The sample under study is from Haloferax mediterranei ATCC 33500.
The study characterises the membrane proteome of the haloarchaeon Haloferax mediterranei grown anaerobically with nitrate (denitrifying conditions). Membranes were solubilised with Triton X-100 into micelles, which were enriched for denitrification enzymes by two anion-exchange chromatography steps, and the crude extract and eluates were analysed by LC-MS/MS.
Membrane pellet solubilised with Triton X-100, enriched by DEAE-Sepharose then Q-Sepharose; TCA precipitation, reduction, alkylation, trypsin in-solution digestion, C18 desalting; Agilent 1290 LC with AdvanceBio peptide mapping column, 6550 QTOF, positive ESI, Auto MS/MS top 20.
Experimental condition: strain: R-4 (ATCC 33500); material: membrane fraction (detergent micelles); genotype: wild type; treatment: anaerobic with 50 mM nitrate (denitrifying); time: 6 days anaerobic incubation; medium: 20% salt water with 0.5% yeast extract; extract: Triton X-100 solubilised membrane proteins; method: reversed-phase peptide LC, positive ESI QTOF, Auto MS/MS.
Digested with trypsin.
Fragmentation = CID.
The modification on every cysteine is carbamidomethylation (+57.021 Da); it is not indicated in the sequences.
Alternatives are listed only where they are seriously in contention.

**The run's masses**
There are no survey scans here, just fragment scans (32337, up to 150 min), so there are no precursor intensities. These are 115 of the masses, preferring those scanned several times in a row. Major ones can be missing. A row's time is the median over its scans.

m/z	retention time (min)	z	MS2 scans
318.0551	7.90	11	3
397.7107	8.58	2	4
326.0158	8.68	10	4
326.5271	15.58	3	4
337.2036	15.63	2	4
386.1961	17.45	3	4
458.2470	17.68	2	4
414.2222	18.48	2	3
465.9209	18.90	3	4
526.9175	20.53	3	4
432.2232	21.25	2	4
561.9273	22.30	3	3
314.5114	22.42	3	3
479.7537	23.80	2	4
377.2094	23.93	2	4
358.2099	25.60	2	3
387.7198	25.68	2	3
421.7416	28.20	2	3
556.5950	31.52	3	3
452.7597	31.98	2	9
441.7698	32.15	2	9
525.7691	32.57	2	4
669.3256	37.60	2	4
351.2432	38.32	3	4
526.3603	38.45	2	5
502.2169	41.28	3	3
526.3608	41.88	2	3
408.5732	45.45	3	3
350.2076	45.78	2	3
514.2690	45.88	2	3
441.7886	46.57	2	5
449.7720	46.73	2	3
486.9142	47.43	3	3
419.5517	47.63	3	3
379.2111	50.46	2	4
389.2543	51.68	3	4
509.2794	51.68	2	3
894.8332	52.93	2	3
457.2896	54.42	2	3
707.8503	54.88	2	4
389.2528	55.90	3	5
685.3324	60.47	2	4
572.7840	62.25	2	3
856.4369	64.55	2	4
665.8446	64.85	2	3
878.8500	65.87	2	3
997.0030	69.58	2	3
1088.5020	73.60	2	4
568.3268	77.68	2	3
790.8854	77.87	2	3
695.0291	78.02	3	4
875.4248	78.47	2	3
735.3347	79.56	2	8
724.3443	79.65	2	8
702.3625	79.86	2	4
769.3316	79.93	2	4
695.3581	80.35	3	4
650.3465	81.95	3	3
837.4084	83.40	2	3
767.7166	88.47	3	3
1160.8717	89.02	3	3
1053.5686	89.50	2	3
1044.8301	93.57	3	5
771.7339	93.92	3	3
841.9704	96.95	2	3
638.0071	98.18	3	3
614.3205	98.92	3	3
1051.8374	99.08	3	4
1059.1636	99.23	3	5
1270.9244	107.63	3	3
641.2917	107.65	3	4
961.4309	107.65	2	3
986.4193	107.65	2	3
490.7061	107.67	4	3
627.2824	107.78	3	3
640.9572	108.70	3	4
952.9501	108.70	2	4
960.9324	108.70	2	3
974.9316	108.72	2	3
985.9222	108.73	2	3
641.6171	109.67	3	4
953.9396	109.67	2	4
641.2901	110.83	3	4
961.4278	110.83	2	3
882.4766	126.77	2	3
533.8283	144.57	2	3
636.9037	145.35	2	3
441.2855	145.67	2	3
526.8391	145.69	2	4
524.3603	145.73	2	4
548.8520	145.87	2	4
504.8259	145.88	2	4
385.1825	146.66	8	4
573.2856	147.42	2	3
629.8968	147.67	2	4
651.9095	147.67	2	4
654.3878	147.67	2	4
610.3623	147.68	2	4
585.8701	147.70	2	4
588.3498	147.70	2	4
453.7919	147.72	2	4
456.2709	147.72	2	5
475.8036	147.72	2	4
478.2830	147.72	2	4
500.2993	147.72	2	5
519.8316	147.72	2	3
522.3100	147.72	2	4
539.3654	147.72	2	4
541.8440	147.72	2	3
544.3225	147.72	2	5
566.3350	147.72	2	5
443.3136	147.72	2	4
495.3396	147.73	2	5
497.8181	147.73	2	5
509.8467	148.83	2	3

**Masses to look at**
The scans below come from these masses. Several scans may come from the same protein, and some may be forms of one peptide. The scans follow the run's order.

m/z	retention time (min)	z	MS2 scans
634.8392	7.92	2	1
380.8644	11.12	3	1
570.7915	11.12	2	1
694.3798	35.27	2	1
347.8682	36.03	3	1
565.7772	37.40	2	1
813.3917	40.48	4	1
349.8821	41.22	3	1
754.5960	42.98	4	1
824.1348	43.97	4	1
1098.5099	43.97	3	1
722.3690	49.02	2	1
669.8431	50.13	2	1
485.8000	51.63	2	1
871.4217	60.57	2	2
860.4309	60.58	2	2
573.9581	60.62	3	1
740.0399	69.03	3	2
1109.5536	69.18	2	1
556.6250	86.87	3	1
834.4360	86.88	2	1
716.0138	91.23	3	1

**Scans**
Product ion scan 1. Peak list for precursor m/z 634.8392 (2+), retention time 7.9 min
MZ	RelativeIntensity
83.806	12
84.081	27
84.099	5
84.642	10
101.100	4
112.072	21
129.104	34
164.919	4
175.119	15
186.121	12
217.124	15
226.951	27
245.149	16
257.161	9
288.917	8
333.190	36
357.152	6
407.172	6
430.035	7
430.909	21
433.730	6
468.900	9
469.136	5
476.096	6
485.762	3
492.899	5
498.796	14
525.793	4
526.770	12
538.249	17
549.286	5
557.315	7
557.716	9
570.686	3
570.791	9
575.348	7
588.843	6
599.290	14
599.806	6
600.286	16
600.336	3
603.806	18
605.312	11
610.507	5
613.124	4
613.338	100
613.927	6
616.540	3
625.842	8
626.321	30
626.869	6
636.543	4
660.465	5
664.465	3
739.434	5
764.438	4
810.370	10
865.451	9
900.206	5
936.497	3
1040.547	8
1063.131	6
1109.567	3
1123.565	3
Best match: KGAEK(carb)IHEGTR, 0.85
From: Uncharacterized protein (HFX_6074, I3RAE1)
Fragment annotation: [(175.119, "y(1)"), (333.190, "y(3)"), (599.290, "y(5)"), (570.791, "y(10)^2"), (186.121, "b(2)"), (257.161, "b(3)"), (557.315, "b(5)"), (936.497, "b(8)"), (865.451, "y(7)-H2O"), (433.730, "y(7)-NH3^2"), (1123.565, "y(10)-NH3"), (625.842, "prec-H2O^2"), (626.321, "prec-NH3^2"), (84.081, "imm. K-NH3")]

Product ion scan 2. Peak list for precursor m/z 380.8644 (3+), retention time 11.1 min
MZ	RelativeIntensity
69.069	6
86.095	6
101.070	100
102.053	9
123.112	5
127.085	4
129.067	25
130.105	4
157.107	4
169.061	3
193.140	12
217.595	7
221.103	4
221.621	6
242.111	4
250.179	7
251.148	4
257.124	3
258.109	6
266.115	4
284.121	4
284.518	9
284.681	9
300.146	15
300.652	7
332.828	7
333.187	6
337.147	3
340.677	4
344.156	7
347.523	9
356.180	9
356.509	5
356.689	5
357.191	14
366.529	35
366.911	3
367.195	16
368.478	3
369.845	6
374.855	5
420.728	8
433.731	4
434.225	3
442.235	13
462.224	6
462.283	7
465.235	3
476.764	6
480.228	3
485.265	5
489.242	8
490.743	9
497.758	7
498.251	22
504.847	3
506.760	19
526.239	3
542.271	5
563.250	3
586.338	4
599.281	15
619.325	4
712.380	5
Relative to scan 1, the neutral mass is about 128.09 Da lighter. Recurring here: that scan's y(3) and y(5). Shifted by that mass: that scan's b(3) to 129.067 (b(2) here).
Best match: GAEK(carb)IHEGTR, 0.90
From: Uncharacterized protein (HFX_6074, I3RAE1)
Fragment annotation: [(333.187, "y(3)"), (462.224, "y(4)"), (599.281, "y(5)"), (300.146, "y(5)^2"), (712.380, "y(6)"), (356.689, "y(6)^2"), (442.235, "y(7)^2"), (506.760, "y(8)^2"), (542.271, "y(9)^2"), (129.067, "b(2)"), (258.109, "b(3)"), (157.107, "y(1)-H2O"), (433.731, "y(7)-NH3^2"), (497.758, "y(8)-H2O^2"), (498.251, "y(8)-NH3^2"), (101.070, "a(2)"), (374.855, "prec-H2O^3"), (251.148, "int(IH)"), (86.095, "imm. L/I"), (102.053, "imm. E")]

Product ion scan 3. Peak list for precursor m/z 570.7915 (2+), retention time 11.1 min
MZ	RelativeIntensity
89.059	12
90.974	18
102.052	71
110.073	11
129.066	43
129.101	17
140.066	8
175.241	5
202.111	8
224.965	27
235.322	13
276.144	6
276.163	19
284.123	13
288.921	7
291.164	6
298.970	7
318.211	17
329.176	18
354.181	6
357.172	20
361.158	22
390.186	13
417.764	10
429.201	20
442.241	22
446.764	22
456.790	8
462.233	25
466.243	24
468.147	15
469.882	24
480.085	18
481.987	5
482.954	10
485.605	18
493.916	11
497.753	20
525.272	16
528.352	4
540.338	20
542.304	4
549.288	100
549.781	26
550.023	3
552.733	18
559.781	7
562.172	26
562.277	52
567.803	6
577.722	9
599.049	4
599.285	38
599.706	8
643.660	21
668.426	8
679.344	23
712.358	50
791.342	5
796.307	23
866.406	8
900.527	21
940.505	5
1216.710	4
Same neutral mass as scan 2, in a different charge state and at about the same time. Shared peaks include scan 2's b(2), y(4), y(5) and y(7)^2.
Best match: GAEK(carb)IHEGTR, 0.90
From: Uncharacterized protein (HFX_6074, I3RAE1)
Fragment annotation: [(276.163, "y(2)"), (462.233, "y(4)"), (599.285, "y(5)"), (712.358, "y(6)"), (442.241, "y(7)^2"), (129.066, "b(2)"), (429.201, "b(4)"), (679.344, "b(6)"), (497.753, "y(8)-H2O^2"), (525.272, "b(5)-NH3"), (562.277, "prec-NH3^2"), (110.073, "imm. H")]

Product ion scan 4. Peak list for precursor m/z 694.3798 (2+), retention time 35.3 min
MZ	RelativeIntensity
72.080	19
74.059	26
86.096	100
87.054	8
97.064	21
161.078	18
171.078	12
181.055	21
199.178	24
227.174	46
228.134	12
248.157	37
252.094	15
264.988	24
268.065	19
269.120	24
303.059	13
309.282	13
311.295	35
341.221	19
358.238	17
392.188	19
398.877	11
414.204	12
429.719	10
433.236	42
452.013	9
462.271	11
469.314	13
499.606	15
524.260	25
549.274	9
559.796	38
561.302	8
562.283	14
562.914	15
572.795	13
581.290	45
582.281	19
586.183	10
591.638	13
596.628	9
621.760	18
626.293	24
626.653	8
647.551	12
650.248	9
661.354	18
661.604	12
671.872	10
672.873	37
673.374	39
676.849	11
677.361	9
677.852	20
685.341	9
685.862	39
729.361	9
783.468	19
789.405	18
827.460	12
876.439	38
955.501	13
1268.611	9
Best match: no peptide assigned

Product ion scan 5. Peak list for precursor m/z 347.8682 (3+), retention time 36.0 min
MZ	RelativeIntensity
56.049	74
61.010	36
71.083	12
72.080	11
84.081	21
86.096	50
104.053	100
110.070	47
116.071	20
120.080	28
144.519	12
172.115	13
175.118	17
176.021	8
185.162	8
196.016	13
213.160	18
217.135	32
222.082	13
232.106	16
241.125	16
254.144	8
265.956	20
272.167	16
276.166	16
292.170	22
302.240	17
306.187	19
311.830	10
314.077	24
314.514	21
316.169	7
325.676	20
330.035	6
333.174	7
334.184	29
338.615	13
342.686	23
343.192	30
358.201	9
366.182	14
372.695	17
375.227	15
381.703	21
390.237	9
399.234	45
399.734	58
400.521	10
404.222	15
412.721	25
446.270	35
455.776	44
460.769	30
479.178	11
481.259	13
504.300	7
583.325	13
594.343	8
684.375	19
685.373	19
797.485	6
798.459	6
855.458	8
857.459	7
Best match: MLLTHAVTR, 0.99
From: DoxX family protein (HFX_0502, I3R1W9)
Fragment annotation: [(175.118, "y(1)"), (276.166, "y(2)"), (446.270, "y(4)"), (583.325, "y(5)"), (292.170, "y(5)^2"), (684.375, "y(6)"), (399.234, "y(7)^2"), (455.776, "y(8)^2"), (334.184, "b(6)^2"), (217.135, "a(2)"), (72.080, "imm. V"), (86.096, "imm. L/I"), (104.053, "imm. M"), (110.070, "imm. H")]

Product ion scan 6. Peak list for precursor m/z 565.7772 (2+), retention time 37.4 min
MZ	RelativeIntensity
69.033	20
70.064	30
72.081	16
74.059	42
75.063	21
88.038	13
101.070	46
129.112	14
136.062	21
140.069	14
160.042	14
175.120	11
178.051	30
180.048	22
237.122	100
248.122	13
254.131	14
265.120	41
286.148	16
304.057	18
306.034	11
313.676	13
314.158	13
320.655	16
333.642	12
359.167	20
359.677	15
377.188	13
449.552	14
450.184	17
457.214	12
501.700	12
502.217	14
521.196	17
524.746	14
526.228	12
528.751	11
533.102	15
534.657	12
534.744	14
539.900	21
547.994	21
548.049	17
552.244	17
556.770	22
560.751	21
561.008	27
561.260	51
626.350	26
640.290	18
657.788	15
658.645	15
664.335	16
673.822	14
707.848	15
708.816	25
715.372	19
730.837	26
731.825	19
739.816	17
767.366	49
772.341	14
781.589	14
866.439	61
Best match: TYVGGDIYSR, 0.90
From: Methionine--tRNA ligase (metG, I3R2P1)
Fragment annotation: [(175.120, "y(1)"), (767.366, "y(7)"), (866.439, "y(8)"), (265.120, "b(2)"), (74.059, "a(1)"), (237.122, "a(2)"), (556.770, "prec-H2O^2"), (72.081, "imm. V"), (129.112, "imm. R")]

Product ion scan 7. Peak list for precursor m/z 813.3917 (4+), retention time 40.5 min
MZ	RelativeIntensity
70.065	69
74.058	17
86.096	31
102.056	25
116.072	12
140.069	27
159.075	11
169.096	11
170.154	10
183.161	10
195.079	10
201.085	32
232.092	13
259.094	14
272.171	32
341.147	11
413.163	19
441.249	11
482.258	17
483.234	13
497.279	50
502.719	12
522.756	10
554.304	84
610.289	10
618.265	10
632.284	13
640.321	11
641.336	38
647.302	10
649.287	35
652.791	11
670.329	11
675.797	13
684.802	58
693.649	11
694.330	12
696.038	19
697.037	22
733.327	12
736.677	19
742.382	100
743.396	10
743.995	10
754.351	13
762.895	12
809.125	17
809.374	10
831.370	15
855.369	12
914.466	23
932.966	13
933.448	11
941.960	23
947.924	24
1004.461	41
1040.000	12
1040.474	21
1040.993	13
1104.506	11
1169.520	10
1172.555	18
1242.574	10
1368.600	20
Best match: EKTHQEATDAGEAPSSSPALAEETATSGPQPR, 0.90
From: Uncharacterized protein (HFX_6074, I3RAE1)
Fragment annotation: [(272.171, "y(2)"), (497.279, "y(4)"), (554.304, "y(5)"), (641.336, "y(6)"), (742.382, "y(7)"), (914.466, "y(9)"), (1172.555, "y(11)"), (762.895, "y(15)^2"), (941.960, "y(19)^2"), (1040.474, "b(9)"), (649.287, "b(12)^2"), (1368.600, "b(13)"), (684.802, "b(13)^2"), (733.327, "b(14)^2"), (947.924, "b(19)^2"), (632.284, "b(19)^3"), (1004.461, "b(20)^2"), (693.649, "b(21)^3"), (1104.506, "b(22)^2"), (736.677, "b(22)^3"), (670.329, "y(13)-NH3^2"), (932.966, "y(19)-H2O^2"), (933.448, "y(19)-NH3^2"), (675.797, "b(13)-H2O^2"), (855.369, "b(17)-NH3^2"), (102.056, "a(1)"), (809.125, "prec-NH3^4"), (169.096, "int(AP)"), (201.085, "int(EA)"), (259.094, "int(EE)"), (482.258, "int(PALAE)"), (70.065, "imm. P"), (86.096, "imm. L/I"), (809.374, "prec-NH3^4 iso1")]

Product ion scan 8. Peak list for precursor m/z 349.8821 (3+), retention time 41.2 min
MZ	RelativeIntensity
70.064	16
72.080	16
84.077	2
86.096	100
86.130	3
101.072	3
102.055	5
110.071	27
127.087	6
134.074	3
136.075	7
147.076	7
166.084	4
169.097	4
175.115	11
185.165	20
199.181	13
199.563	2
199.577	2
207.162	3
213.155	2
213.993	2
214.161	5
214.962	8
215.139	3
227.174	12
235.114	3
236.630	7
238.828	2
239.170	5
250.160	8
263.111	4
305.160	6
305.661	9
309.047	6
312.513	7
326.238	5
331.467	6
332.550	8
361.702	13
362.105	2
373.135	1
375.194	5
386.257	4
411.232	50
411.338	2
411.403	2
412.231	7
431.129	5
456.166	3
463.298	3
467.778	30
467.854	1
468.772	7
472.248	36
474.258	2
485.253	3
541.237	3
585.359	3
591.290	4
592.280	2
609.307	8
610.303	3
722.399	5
Best match: LLVLHPAER, 0.99
From: DoxX family protein (HFX_0502, I3R1W9)
Fragment annotation: [(175.115, "y(1)"), (375.194, "y(3)"), (472.248, "y(4)"), (236.630, "y(4)^2"), (609.307, "y(5)"), (305.160, "y(5)^2"), (722.399, "y(6)"), (361.702, "y(6)^2"), (411.232, "y(7)^2"), (467.778, "y(8)^2"), (227.174, "b(2)"), (326.238, "b(3)"), (591.290, "y(5)-H2O"), (592.280, "y(5)-NH3"), (199.181, "a(2)"), (169.097, "int(PA)"), (463.298, "int(LVLH)"), (70.064, "imm. P"), (72.080, "imm. V"), (86.096, "imm. L/I"), (102.055, "imm. E"), (110.071, "imm. H")]

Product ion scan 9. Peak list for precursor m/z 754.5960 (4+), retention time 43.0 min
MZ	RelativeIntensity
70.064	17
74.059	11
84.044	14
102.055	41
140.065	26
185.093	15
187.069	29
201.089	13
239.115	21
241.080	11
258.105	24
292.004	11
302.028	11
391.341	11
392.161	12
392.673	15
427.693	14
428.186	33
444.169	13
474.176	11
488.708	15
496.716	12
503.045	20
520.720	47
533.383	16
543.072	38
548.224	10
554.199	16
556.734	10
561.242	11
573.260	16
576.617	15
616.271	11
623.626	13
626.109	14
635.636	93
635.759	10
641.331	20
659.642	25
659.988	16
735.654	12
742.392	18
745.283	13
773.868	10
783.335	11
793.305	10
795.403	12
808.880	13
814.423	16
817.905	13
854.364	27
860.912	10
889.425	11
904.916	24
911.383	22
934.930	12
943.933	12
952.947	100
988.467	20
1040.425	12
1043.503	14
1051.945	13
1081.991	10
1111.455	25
Best match: THQEATDAGEAPSSSPALAEETATSGPQPR with a sodium ion in place of a proton (+21.982 Da) (unlocalised), 0.40
From: Uncharacterized protein (HFX_6074, I3RAE1), if the peptide is right
Fragment annotation: [(641.331, "y(6)"), (742.392, "y(7)"), (1043.503, "y(10)"), (773.868, "y(15)^2"), (860.912, "y(17)^2"), (952.947, "y(19)^2"), (988.467, "y(20)^2"), (239.115, "b(2)"), (783.335, "b(7)"), (392.161, "b(7)^2"), (854.364, "b(8)"), (427.693, "b(8)^2"), (911.383, "b(9)"), (1040.425, "b(10)"), (520.720, "b(10)^2"), (1111.455, "b(11)"), (795.403, "y(8)-H2O"), (808.880, "y(16)-NH3^2"), (943.933, "y(19)-H2O^2"), (74.059, "a(1)"), (258.105, "int(AGE)"), (70.064, "imm. P"), (84.044, "imm. E-H2O"), (102.055, "imm. E")]

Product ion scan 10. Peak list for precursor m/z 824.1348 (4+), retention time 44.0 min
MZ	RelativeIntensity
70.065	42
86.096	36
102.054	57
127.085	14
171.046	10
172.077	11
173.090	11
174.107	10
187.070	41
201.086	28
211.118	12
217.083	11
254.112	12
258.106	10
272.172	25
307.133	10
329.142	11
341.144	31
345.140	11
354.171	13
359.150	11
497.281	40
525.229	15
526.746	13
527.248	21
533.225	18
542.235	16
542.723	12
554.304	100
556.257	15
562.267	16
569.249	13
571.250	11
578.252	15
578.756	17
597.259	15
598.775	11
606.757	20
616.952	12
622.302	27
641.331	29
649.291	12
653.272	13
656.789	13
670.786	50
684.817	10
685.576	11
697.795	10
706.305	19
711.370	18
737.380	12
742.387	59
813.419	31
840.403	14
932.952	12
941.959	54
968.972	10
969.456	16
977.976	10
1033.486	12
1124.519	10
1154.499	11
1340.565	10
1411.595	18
Best match: EK(carb)THQEATDAGEAPSSSPALAEETATSGPQPR, 0.25; else (carb)-EKTHQEATDAGEAPSSSPALAEETATSGPQPR, 0.10
The site of the modification is ambiguous.
From: Uncharacterized protein (HFX_6074, I3RAE1), if the peptide is right
Fragment annotation for the leading candidate: [(272.172, "y(2)"), (497.281, "y(4)"), (554.304, "y(5)"), (641.331, "y(6)"), (742.387, "y(7)"), (813.419, "y(8)"), (622.302, "y(12)^2"), (941.959, "y(19)^2"), (542.235, "b(9)^2"), (1154.499, "b(10)"), (1340.565, "b(12)"), (670.786, "b(12)^2"), (1411.595, "b(13)"), (706.305, "b(13)^2"), (932.952, "y(19)-H2O^2"), (968.972, "y(20)-NH3^2"), (1033.486, "y(21)-NH3^2"), (533.225, "b(9)-H2O^2"), (569.249, "b(10)-NH3^2"), (597.259, "b(11)-H2O^2"), (697.795, "b(13)-NH3^2"), (102.054, "a(1)"), (173.090, "int(AT)"), (187.070, "int(DA)"), (201.086, "int(EA)"), (217.083, "int(TD)"), (258.106, "int(QE)"), (329.142, "int(QEA)"), (345.140, "int(TDAG)"), (527.248, "int(PSSSPA)"), (70.065, "imm. P"), (86.096, "imm. L/I")]

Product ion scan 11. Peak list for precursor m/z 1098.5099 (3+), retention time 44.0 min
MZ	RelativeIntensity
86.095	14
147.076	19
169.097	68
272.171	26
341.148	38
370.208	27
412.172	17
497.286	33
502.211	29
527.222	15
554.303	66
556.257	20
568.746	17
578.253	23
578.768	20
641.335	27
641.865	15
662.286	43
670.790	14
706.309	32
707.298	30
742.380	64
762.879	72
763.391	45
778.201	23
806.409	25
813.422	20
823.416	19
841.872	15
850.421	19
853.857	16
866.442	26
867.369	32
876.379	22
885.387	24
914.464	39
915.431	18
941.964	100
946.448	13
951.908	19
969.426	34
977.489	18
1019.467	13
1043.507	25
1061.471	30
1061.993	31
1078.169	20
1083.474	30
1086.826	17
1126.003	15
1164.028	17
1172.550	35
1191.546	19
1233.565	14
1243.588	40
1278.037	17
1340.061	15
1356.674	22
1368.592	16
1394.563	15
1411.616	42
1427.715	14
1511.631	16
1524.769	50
Best match: EK(carb)THQEATDAGEAPSSSPALAEETATSGPQPR, 0.25; else (carb)-EKTHQEATDAGEAPSSSPALAEETATSGPQPR, 0.25
The site of the modification is ambiguous.
From: Uncharacterized protein (HFX_6074, I3RAE1), if the peptide is right
Fragment annotation for the leading candidate: [(272.171, "y(2)"), (497.286, "y(4)"), (554.303, "y(5)"), (641.335, "y(6)"), (742.380, "y(7)"), (813.422, "y(8)"), (914.464, "y(9)"), (1043.507, "y(10)"), (1172.550, "y(11)"), (1243.588, "y(12)"), (1356.674, "y(13)"), (1427.715, "y(14)"), (1524.769, "y(15)"), (762.879, "y(15)^2"), (806.409, "y(16)^2"), (941.964, "y(19)^2"), (977.489, "y(20)^2"), (1083.474, "b(9)"), (670.790, "b(12)^2"), (1411.616, "b(13)"), (706.309, "b(13)^2"), (841.872, "b(16)^2"), (885.387, "b(17)^2"), (969.426, "b(19)^2"), (1061.471, "b(21)^2"), (1126.003, "b(22)^2"), (1061.993, "y(22)-NH3^2"), (568.746, "b(10)-H2O^2"), (662.286, "b(12)-NH3^2"), (1394.563, "b(13)-NH3"), (876.379, "b(17)-H2O^2"), (169.097, "int(AP)"), (86.095, "imm. L/I")]

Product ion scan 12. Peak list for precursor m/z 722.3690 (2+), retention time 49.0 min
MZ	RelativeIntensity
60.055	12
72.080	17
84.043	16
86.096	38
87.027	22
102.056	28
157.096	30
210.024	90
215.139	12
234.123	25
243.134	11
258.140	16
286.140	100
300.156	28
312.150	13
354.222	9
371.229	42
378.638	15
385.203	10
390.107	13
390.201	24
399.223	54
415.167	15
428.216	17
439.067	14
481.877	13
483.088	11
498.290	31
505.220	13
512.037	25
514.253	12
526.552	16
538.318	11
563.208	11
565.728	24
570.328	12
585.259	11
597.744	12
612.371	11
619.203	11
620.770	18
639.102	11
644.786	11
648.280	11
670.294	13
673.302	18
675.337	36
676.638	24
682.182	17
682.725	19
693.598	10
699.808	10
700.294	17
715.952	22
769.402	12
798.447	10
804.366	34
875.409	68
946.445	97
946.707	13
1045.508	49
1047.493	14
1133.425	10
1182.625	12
Best match: VGEIVAAEGIDGADK, 0.99
From: Methionine--tRNA ligase (metG, I3R2P1)
Fragment annotation: [(390.201, "y(4)"), (505.220, "y(5)"), (675.337, "y(7)"), (804.366, "y(8)"), (875.409, "y(9)"), (946.445, "y(10)"), (1045.508, "y(11)"), (157.096, "b(2)"), (286.140, "b(3)"), (399.223, "b(4)"), (498.290, "b(5)"), (769.402, "b(8)"), (514.253, "y(11)-H2O^2"), (258.140, "a(3)"), (371.229, "a(4)"), (215.139, "int(EI-CO)"), (243.134, "int(EI)"), (300.156, "int(GEI)"), (72.080, "imm. V"), (84.043, "imm. E-H2O"), (86.096, "imm. L/I"), (102.056, "imm. E")]

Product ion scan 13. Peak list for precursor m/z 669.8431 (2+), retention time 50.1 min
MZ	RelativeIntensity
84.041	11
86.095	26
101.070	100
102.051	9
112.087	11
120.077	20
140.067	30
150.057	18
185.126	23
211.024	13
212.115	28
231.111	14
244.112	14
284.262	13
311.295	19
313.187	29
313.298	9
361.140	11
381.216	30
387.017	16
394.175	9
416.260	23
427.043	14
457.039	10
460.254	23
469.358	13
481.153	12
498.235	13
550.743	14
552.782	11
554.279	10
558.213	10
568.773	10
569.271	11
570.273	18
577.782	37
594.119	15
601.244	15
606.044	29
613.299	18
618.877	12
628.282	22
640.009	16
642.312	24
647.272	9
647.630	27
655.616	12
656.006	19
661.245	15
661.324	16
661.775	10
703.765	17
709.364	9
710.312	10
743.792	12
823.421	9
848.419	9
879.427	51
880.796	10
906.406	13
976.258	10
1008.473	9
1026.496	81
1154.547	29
Best match: LAQFGNEYIQR, 0.99
From: Methionine--tRNA ligase (metG, I3R2P1)
Fragment annotation: [(416.260, "y(3)"), (879.427, "y(7)"), (1026.496, "y(8)"), (1154.547, "y(9)"), (577.782, "y(9)^2"), (613.299, "y(10)^2"), (185.126, "b(2)"), (313.187, "b(3)"), (460.254, "b(4)"), (568.773, "y(9)-H2O^2"), (569.271, "y(9)-NH3^2"), (661.324, "prec-NH3^2"), (86.095, "imm. L/I"), (101.070, "imm. Q"), (112.087, "imm. R-NH3")]

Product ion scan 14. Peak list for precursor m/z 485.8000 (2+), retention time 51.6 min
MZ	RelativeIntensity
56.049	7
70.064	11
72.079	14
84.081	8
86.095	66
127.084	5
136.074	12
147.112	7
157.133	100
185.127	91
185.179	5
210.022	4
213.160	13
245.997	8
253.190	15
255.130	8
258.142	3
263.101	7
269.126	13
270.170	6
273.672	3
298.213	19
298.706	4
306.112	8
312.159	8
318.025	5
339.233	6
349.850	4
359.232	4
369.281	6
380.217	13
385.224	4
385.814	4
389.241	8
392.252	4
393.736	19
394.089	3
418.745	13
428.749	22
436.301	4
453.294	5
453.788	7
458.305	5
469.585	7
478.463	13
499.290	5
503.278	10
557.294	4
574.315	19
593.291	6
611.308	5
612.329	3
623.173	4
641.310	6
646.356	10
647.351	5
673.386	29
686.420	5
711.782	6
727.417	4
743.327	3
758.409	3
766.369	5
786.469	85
Best match: AIIVANLEK, 0.99
From: Methionine--tRNA ligase (metG, I3R2P1)
Fragment annotation: [(147.112, "y(1)"), (389.241, "y(3)"), (503.278, "y(4)"), (574.315, "y(5)"), (673.386, "y(6)"), (786.469, "y(7)"), (393.736, "y(7)^2"), (185.127, "b(2)"), (298.213, "b(3)"), (258.142, "y(2)-H2O"), (557.294, "y(5)-NH3"), (385.224, "y(7)-NH3^2"), (157.133, "a(2)"), (213.160, "int(IV)"), (72.079, "imm. V"), (84.081, "imm. K-NH3"), (86.095, "imm. L/I")]

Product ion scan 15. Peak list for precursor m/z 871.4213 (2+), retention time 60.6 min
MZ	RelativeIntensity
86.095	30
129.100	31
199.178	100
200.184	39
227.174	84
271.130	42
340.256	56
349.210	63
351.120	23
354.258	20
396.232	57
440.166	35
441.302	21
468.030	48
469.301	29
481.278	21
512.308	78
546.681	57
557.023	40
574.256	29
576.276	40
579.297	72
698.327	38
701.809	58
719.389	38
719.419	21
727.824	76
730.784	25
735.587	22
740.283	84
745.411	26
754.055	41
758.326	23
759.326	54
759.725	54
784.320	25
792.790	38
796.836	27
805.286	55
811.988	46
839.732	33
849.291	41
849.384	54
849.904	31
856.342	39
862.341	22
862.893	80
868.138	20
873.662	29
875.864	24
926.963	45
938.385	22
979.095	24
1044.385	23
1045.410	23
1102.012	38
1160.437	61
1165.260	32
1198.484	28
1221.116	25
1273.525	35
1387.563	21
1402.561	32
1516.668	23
Best match: IIIEIDEEADTETTK with a sodium ion in place of a proton (+21.982 Da); the site is not settled, 0.90
From: Uncharacterized protein (HFX_6074, I3RAE1)
Fragment annotation: [(349.210, "y(3)"), (579.297, "y(5)"), (1045.410, "y(9)"), (1160.437, "y(10)"), (1273.525, "y(11)"), (1402.561, "y(12)"), (701.809, "y(12)^2"), (758.326, "y(13)^2"), (227.174, "b(2)"), (340.256, "b(3)"), (469.301, "b(4)"), (129.100, "y(1)-H2O"), (199.178, "a(2)"), (441.302, "a(4)"), (862.893, "prec-NH3^2"), (86.095, "imm. L/I")]

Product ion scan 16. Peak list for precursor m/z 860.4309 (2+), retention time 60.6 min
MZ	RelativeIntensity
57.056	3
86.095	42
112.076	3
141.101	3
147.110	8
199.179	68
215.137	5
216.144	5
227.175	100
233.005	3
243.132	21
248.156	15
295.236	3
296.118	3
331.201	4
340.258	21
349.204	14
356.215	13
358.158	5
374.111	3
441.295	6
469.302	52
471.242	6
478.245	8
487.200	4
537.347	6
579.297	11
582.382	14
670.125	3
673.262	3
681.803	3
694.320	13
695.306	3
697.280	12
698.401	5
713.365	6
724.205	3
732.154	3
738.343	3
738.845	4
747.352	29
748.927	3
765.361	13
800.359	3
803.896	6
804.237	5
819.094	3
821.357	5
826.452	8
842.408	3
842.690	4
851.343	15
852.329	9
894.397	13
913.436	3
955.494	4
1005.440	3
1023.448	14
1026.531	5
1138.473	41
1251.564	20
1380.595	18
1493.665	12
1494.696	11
Compared with scan 15, the neutral mass is about 21.98 Da lighter. The peaks in common include scan 15's b(2), b(3), b(4), y(3) and y(5). Shifted by that mass, divided by the ion's charge: that scan's y(9) to 1023.448, y(10) to 1138.473, y(11) to 1251.564, y(12) to 1380.595, y(13)^2 to 747.352.
Best match: IIIEIDEEADTETTK, 0.99
From: Uncharacterized protein (HFX_6074, I3RAE1)
Fragment annotation: [(147.110, "y(1)"), (248.156, "y(2)"), (349.204, "y(3)"), (478.245, "y(4)"), (579.297, "y(5)"), (694.320, "y(6)"), (765.361, "y(7)"), (894.397, "y(8)"), (1023.448, "y(9)"), (1138.473, "y(10)"), (1251.564, "y(11)"), (1380.595, "y(12)"), (1493.665, "y(13)"), (747.352, "y(13)^2"), (803.896, "y(14)^2"), (227.175, "b(2)"), (340.258, "b(3)"), (469.302, "b(4)"), (582.382, "b(5)"), (826.452, "b(7)"), (955.494, "b(8)"), (1026.531, "b(9)"), (331.201, "y(3)-H2O"), (1005.440, "y(9)-H2O"), (681.803, "y(12)-H2O^2"), (738.343, "y(13)-H2O^2"), (738.845, "y(13)-NH3^2"), (199.179, "a(2)"), (215.137, "int(IE-CO)"), (243.132, "int(IE)"), (356.215, "int(IIE)"), (358.158, "int(EID)"), (471.242, "int(IEID)"), (487.200, "int(EIDE)"), (86.095, "imm. L/I")]

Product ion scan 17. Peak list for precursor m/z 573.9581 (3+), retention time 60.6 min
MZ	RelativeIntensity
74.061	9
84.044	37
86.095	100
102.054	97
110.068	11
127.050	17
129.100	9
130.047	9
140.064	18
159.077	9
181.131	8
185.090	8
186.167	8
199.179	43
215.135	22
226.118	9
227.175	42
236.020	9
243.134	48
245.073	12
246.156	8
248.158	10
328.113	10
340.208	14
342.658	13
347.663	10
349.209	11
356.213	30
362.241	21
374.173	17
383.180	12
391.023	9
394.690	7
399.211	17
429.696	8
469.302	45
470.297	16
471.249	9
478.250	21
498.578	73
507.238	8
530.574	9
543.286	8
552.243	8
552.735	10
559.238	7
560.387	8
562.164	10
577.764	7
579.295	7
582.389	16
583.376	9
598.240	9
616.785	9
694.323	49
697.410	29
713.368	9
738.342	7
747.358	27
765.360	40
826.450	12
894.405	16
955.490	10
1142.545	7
Same neutral mass as scan 16, in a different charge state and at about the same time. Recurring here: scan 16's y(2), y(3), y(4), y(5), y(6), y(7), y(8) and y(13)^2.
Best match: IIIEIDEEADTETTK, 0.99
From: Uncharacterized protein (HFX_6074, I3RAE1)
Fragment annotation: [(74.061, "y(1)^2"), (248.158, "y(2)"), (349.209, "y(3)"), (478.250, "y(4)"), (579.295, "y(5)"), (694.323, "y(6)"), (347.663, "y(6)^2"), (765.360, "y(7)"), (383.180, "y(7)^2"), (894.405, "y(8)"), (747.358, "y(13)^2"), (227.175, "b(2)"), (469.302, "b(4)"), (582.389, "b(5)"), (697.410, "b(6)"), (826.450, "b(7)"), (955.490, "b(8)"), (129.100, "y(1)-H2O"), (374.173, "y(7)-H2O^2"), (738.342, "y(13)-H2O^2"), (199.179, "a(2)"), (243.134, "int(IE)"), (84.044, "imm. E-H2O"), (86.095, "imm. L/I"), (102.054, "imm. E")]

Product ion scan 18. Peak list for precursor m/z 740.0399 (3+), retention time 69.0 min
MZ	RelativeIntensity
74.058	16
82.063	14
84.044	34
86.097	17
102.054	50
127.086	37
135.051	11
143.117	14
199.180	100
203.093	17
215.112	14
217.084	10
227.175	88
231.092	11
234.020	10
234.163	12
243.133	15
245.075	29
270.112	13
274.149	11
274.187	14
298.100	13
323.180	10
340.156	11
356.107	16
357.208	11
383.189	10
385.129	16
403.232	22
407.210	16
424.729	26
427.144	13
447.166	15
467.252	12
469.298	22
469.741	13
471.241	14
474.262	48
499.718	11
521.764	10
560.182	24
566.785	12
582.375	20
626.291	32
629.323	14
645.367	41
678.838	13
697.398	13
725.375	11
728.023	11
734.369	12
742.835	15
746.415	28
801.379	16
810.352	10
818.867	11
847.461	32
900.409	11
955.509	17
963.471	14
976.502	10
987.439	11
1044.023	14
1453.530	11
Against scan 17, this peptide measures about 498.25 Da heavier. Recurring here: scan 17's b(2) and b(4). Moved by the same mass: that scan's y(2) to 746.415 (y(6) here), y(3) to 847.461 (y(7) here), y(4) to 976.502 (y(8) here).
Best match: IIIEIDEEADTETTK(carb)AEVR, 0.90
From: Uncharacterized protein (HFX_6074, I3RAE1)
Fragment annotation: [(274.187, "y(2)"), (403.232, "y(3)"), (474.262, "y(4)"), (645.367, "y(5)"), (746.415, "y(6)"), (847.461, "y(7)"), (976.502, "y(8)"), (818.867, "y(14)^2"), (227.175, "b(2)"), (469.298, "b(4)"), (810.352, "y(14)-NH3^2"), (199.180, "a(2)"), (734.369, "prec-NH3^3"), (243.133, "int(IE)"), (245.075, "int(DE)"), (471.241, "int(IEID)"), (84.044, "imm. E-H2O"), (86.097, "imm. L/I"), (102.054, "imm. E")]

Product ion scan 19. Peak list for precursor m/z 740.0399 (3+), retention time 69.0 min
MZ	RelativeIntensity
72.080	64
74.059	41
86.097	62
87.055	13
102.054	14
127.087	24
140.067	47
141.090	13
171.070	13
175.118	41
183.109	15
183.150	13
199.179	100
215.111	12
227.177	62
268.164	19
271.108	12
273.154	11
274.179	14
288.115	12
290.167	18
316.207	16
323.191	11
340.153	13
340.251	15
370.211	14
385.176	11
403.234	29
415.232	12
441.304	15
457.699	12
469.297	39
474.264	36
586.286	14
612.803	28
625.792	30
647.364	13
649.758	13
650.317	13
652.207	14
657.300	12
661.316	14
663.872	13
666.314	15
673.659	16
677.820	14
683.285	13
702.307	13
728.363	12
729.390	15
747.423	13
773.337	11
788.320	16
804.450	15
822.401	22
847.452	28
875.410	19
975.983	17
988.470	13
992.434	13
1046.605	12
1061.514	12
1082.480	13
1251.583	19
Best match: IIIEIDEEADTETTK(carb)AEVR, 0.35
From: Uncharacterized protein (HFX_6074, I3RAE1), if the peptide is right
Fragment annotation: [(175.118, "y(1)"), (403.234, "y(3)"), (474.264, "y(4)"), (323.191, "y(5)^2"), (847.452, "y(7)"), (875.410, "y(15)^2"), (227.177, "b(2)"), (469.297, "b(4)"), (729.390, "y(6)-NH3"), (415.232, "y(7)-H2O^2"), (199.179, "a(2)"), (441.304, "a(4)"), (72.080, "imm. V"), (74.059, "imm. T"), (86.097, "imm. L/I"), (102.054, "imm. E")]

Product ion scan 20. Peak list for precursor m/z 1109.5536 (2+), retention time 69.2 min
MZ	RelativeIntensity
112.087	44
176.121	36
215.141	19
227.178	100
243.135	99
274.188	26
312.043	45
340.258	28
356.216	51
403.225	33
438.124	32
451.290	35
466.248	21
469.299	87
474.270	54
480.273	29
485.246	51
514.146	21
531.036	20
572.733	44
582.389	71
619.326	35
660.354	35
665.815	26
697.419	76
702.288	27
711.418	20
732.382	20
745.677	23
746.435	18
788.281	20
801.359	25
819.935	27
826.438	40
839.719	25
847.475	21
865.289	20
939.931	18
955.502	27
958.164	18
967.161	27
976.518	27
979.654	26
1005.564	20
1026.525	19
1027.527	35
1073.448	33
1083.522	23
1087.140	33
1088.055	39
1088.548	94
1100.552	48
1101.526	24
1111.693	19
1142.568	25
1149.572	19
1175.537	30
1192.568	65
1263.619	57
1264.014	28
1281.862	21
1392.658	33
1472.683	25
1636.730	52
The same neutral mass as scan 18, at another charge and at about the same time. Recurring here: that scan's b(2), b(4), y(2), y(3), y(4), y(7) and y(8).
Best match: IIIEIDEEADTETTK(carb)AEVR, 0.85
From: Uncharacterized protein (HFX_6074, I3RAE1)
Fragment annotation: [(274.188, "y(2)"), (403.225, "y(3)"), (474.270, "y(4)"), (847.475, "y(7)"), (976.518, "y(8)"), (1192.568, "y(10)"), (1263.619, "y(11)"), (1392.658, "y(12)"), (1636.730, "y(14)"), (939.931, "y(16)^2"), (227.178, "b(2)"), (340.258, "b(3)"), (469.299, "b(4)"), (582.389, "b(5)"), (697.419, "b(6)"), (955.502, "b(8)"), (1026.525, "b(9)"), (1472.683, "b(13)"), (1175.537, "y(10)-NH3"), (451.290, "b(4)-H2O"), (1100.552, "prec-H2O^2"), (215.141, "int(IE-CO)"), (243.135, "int(IE)"), (356.216, "int(IIE)"), (112.087, "imm. R-NH3")]

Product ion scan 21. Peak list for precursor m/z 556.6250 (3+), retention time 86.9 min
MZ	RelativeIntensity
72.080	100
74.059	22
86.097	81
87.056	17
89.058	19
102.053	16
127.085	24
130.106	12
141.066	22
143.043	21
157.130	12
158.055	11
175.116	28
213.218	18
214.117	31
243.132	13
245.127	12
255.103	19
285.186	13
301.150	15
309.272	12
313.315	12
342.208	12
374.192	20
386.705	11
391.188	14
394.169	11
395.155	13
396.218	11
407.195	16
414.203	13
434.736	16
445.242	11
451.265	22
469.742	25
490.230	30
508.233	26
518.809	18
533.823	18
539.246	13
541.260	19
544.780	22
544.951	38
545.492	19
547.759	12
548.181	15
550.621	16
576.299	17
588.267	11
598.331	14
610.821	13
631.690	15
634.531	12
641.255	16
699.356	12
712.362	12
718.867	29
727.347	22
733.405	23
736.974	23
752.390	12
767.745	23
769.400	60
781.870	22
Best match: VNSELVGTVGNFLYR, 0.90
From: Methionine--tRNA ligase (metG, I3R2P1)
Fragment annotation: [(175.116, "y(1)"), (451.265, "y(3)"), (598.331, "y(4)"), (769.400, "y(6)"), (434.736, "y(7)^2"), (214.117, "b(2)"), (301.150, "b(3)"), (699.356, "b(7)"), (718.867, "y(13)-H2O^2"), (550.621, "prec-H2O^3"), (72.080, "imm. V"), (74.059, "imm. T"), (86.097, "imm. L/I"), (87.056, "imm. N"), (102.053, "imm. E")]

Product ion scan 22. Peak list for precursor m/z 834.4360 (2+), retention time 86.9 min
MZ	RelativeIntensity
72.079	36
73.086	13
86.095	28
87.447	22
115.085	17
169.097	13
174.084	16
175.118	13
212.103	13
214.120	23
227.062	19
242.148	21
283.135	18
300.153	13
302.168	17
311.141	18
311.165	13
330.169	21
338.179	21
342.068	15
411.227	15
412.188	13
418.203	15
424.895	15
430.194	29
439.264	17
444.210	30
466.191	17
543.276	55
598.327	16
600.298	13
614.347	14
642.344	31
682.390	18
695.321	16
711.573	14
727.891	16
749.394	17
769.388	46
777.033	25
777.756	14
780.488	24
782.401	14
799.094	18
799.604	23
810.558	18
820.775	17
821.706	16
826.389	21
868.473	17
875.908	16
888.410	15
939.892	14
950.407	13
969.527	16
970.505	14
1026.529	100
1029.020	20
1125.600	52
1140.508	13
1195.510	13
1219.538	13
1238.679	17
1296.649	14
Same neutral mass as scan 21, at another charge and at about the same time. Shared peaks include scan 21's b(2), y(1), y(4) and y(6).
Best match: VNSELVGTVGNFLYR, 0.90
From: Methionine--tRNA ligase (metG, I3R2P1)
Fragment annotation: [(175.118, "y(1)"), (338.179, "y(2)"), (598.327, "y(4)"), (769.388, "y(6)"), (868.473, "y(7)"), (969.527, "y(8)"), (1026.529, "y(9)"), (1125.600, "y(10)"), (1238.679, "y(11)"), (727.891, "y(13)^2"), (214.120, "b(2)"), (430.194, "b(4)"), (543.276, "b(5)"), (642.344, "b(6)"), (283.135, "b(3)-H2O"), (412.188, "b(4)-H2O"), (782.401, "b(8)-H2O"), (614.347, "a(6)"), (444.210, "int(NSEL)"), (72.079, "imm. V"), (86.095, "imm. L/I")]

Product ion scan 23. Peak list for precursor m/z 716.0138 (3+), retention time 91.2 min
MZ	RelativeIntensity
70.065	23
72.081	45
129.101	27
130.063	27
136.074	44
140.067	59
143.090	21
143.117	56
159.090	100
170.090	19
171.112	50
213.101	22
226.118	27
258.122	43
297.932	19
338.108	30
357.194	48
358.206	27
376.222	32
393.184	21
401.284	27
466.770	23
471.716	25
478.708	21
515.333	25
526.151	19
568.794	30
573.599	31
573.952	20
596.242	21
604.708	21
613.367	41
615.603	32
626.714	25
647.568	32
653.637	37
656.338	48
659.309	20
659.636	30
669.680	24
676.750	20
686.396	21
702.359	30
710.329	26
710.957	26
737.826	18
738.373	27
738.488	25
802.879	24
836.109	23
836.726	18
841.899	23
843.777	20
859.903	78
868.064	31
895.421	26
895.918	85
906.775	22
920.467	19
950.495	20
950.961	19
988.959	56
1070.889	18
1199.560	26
Best match: AVWADEYLDEGFHPDLLR, 0.90
From: Methionine--tRNA ligase (metG, I3R2P1)
Fragment annotation: [(401.284, "y(3)"), (613.367, "y(5)"), (656.338, "y(11)^2"), (859.903, "y(14)^2"), (895.421, "y(15)^2"), (659.309, "y(16)^3"), (171.112, "b(2)"), (357.194, "b(3)"), (143.117, "a(2)"), (710.329, "prec-NH3^3"), (70.065, "imm. P"), (72.081, "imm. V"), (136.074, "imm. Y"), (159.090, "imm. W")]

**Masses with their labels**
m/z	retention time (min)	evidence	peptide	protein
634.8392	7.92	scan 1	KGAEK(carb)IHEGTR	Uncharacterized protein (I3RAE1)
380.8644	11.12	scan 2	GAEK(carb)IHEGTR	Uncharacterized protein (I3RAE1)
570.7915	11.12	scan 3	GAEK(carb)IHEGTR	Uncharacterized protein (I3RAE1)
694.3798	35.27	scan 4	not assigned	-
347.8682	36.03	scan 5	MLLTHAVTR	DoxX family protein (I3R1W9)
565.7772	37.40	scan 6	TYVGGDIYSR	metG
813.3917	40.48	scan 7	EKTHQEATDAGEAPSSSPALAEETATSGPQPR	Uncharacterized protein (I3RAE1)
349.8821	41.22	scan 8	LLVLHPAER	DoxX family protein (I3R1W9)
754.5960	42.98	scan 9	THQEATDAGEAPSSSPALAEETATSGPQPR with a sodium ion in place of a proton (+21.982 Da) (unlocalised) (only a guess)	Uncharacterized protein (I3RAE1), if the peptide is right
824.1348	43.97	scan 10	EK(carb)THQEATDAGEAPSSSPALAEETATSGPQPR (only a guess)	Uncharacterized protein (I3RAE1), if the peptide is right
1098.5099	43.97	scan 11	EK(carb)THQEATDAGEAPSSSPALAEETATSGPQPR (only a guess)	Uncharacterized protein (I3RAE1), if the peptide is right
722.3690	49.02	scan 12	VGEIVAAEGIDGADK	metG
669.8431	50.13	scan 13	LAQFGNEYIQR	metG
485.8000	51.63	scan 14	AIIVANLEK	metG
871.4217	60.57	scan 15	IIIEIDEEADTETTK and a sodium ion in place of a proton (+21.982 Da), position not fixed by the fragments	Uncharacterized protein (I3RAE1)
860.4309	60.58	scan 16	IIIEIDEEADTETTK	Uncharacterized protein (I3RAE1)
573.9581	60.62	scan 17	IIIEIDEEADTETTK	Uncharacterized protein (I3RAE1)
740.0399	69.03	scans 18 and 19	IIIEIDEEADTETTK(carb)AEVR	Uncharacterized protein (I3RAE1)
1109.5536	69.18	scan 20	IIIEIDEEADTETTK(carb)AEVR	Uncharacterized protein (I3RAE1)
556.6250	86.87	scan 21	VNSELVGTVGNFLYR	metG
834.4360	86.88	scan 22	VNSELVGTVGNFLYR	metG
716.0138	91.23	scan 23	AVWADEYLDEGFHPDLLR	metG

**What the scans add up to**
- Scans 1, 2, 3, 7, 15, 16, 17, 18 and 20: 5 peptides of Uncharacterized protein (HFX_6074, I3RAE1). These scans cover residues 3-32 and 35-66 of its 213 residues. Scans 9, 10, 11 and 19 may belong here too.
- Scans 5 and 8: 2 peptides of DoxX family protein (HFX_0502, I3R1W9). These scans cover residues 166-174 and 190-198 of its 300 residues.
- Scans 6, 12, 13, 14, 21, 22 and 23: 6 peptides of Methionine--tRNA ligase (metG, I3R2P1). These scans cover residues 32-41, 345-362, 386-400, 451-461, 603-617 and 650-658 of its 693 residues.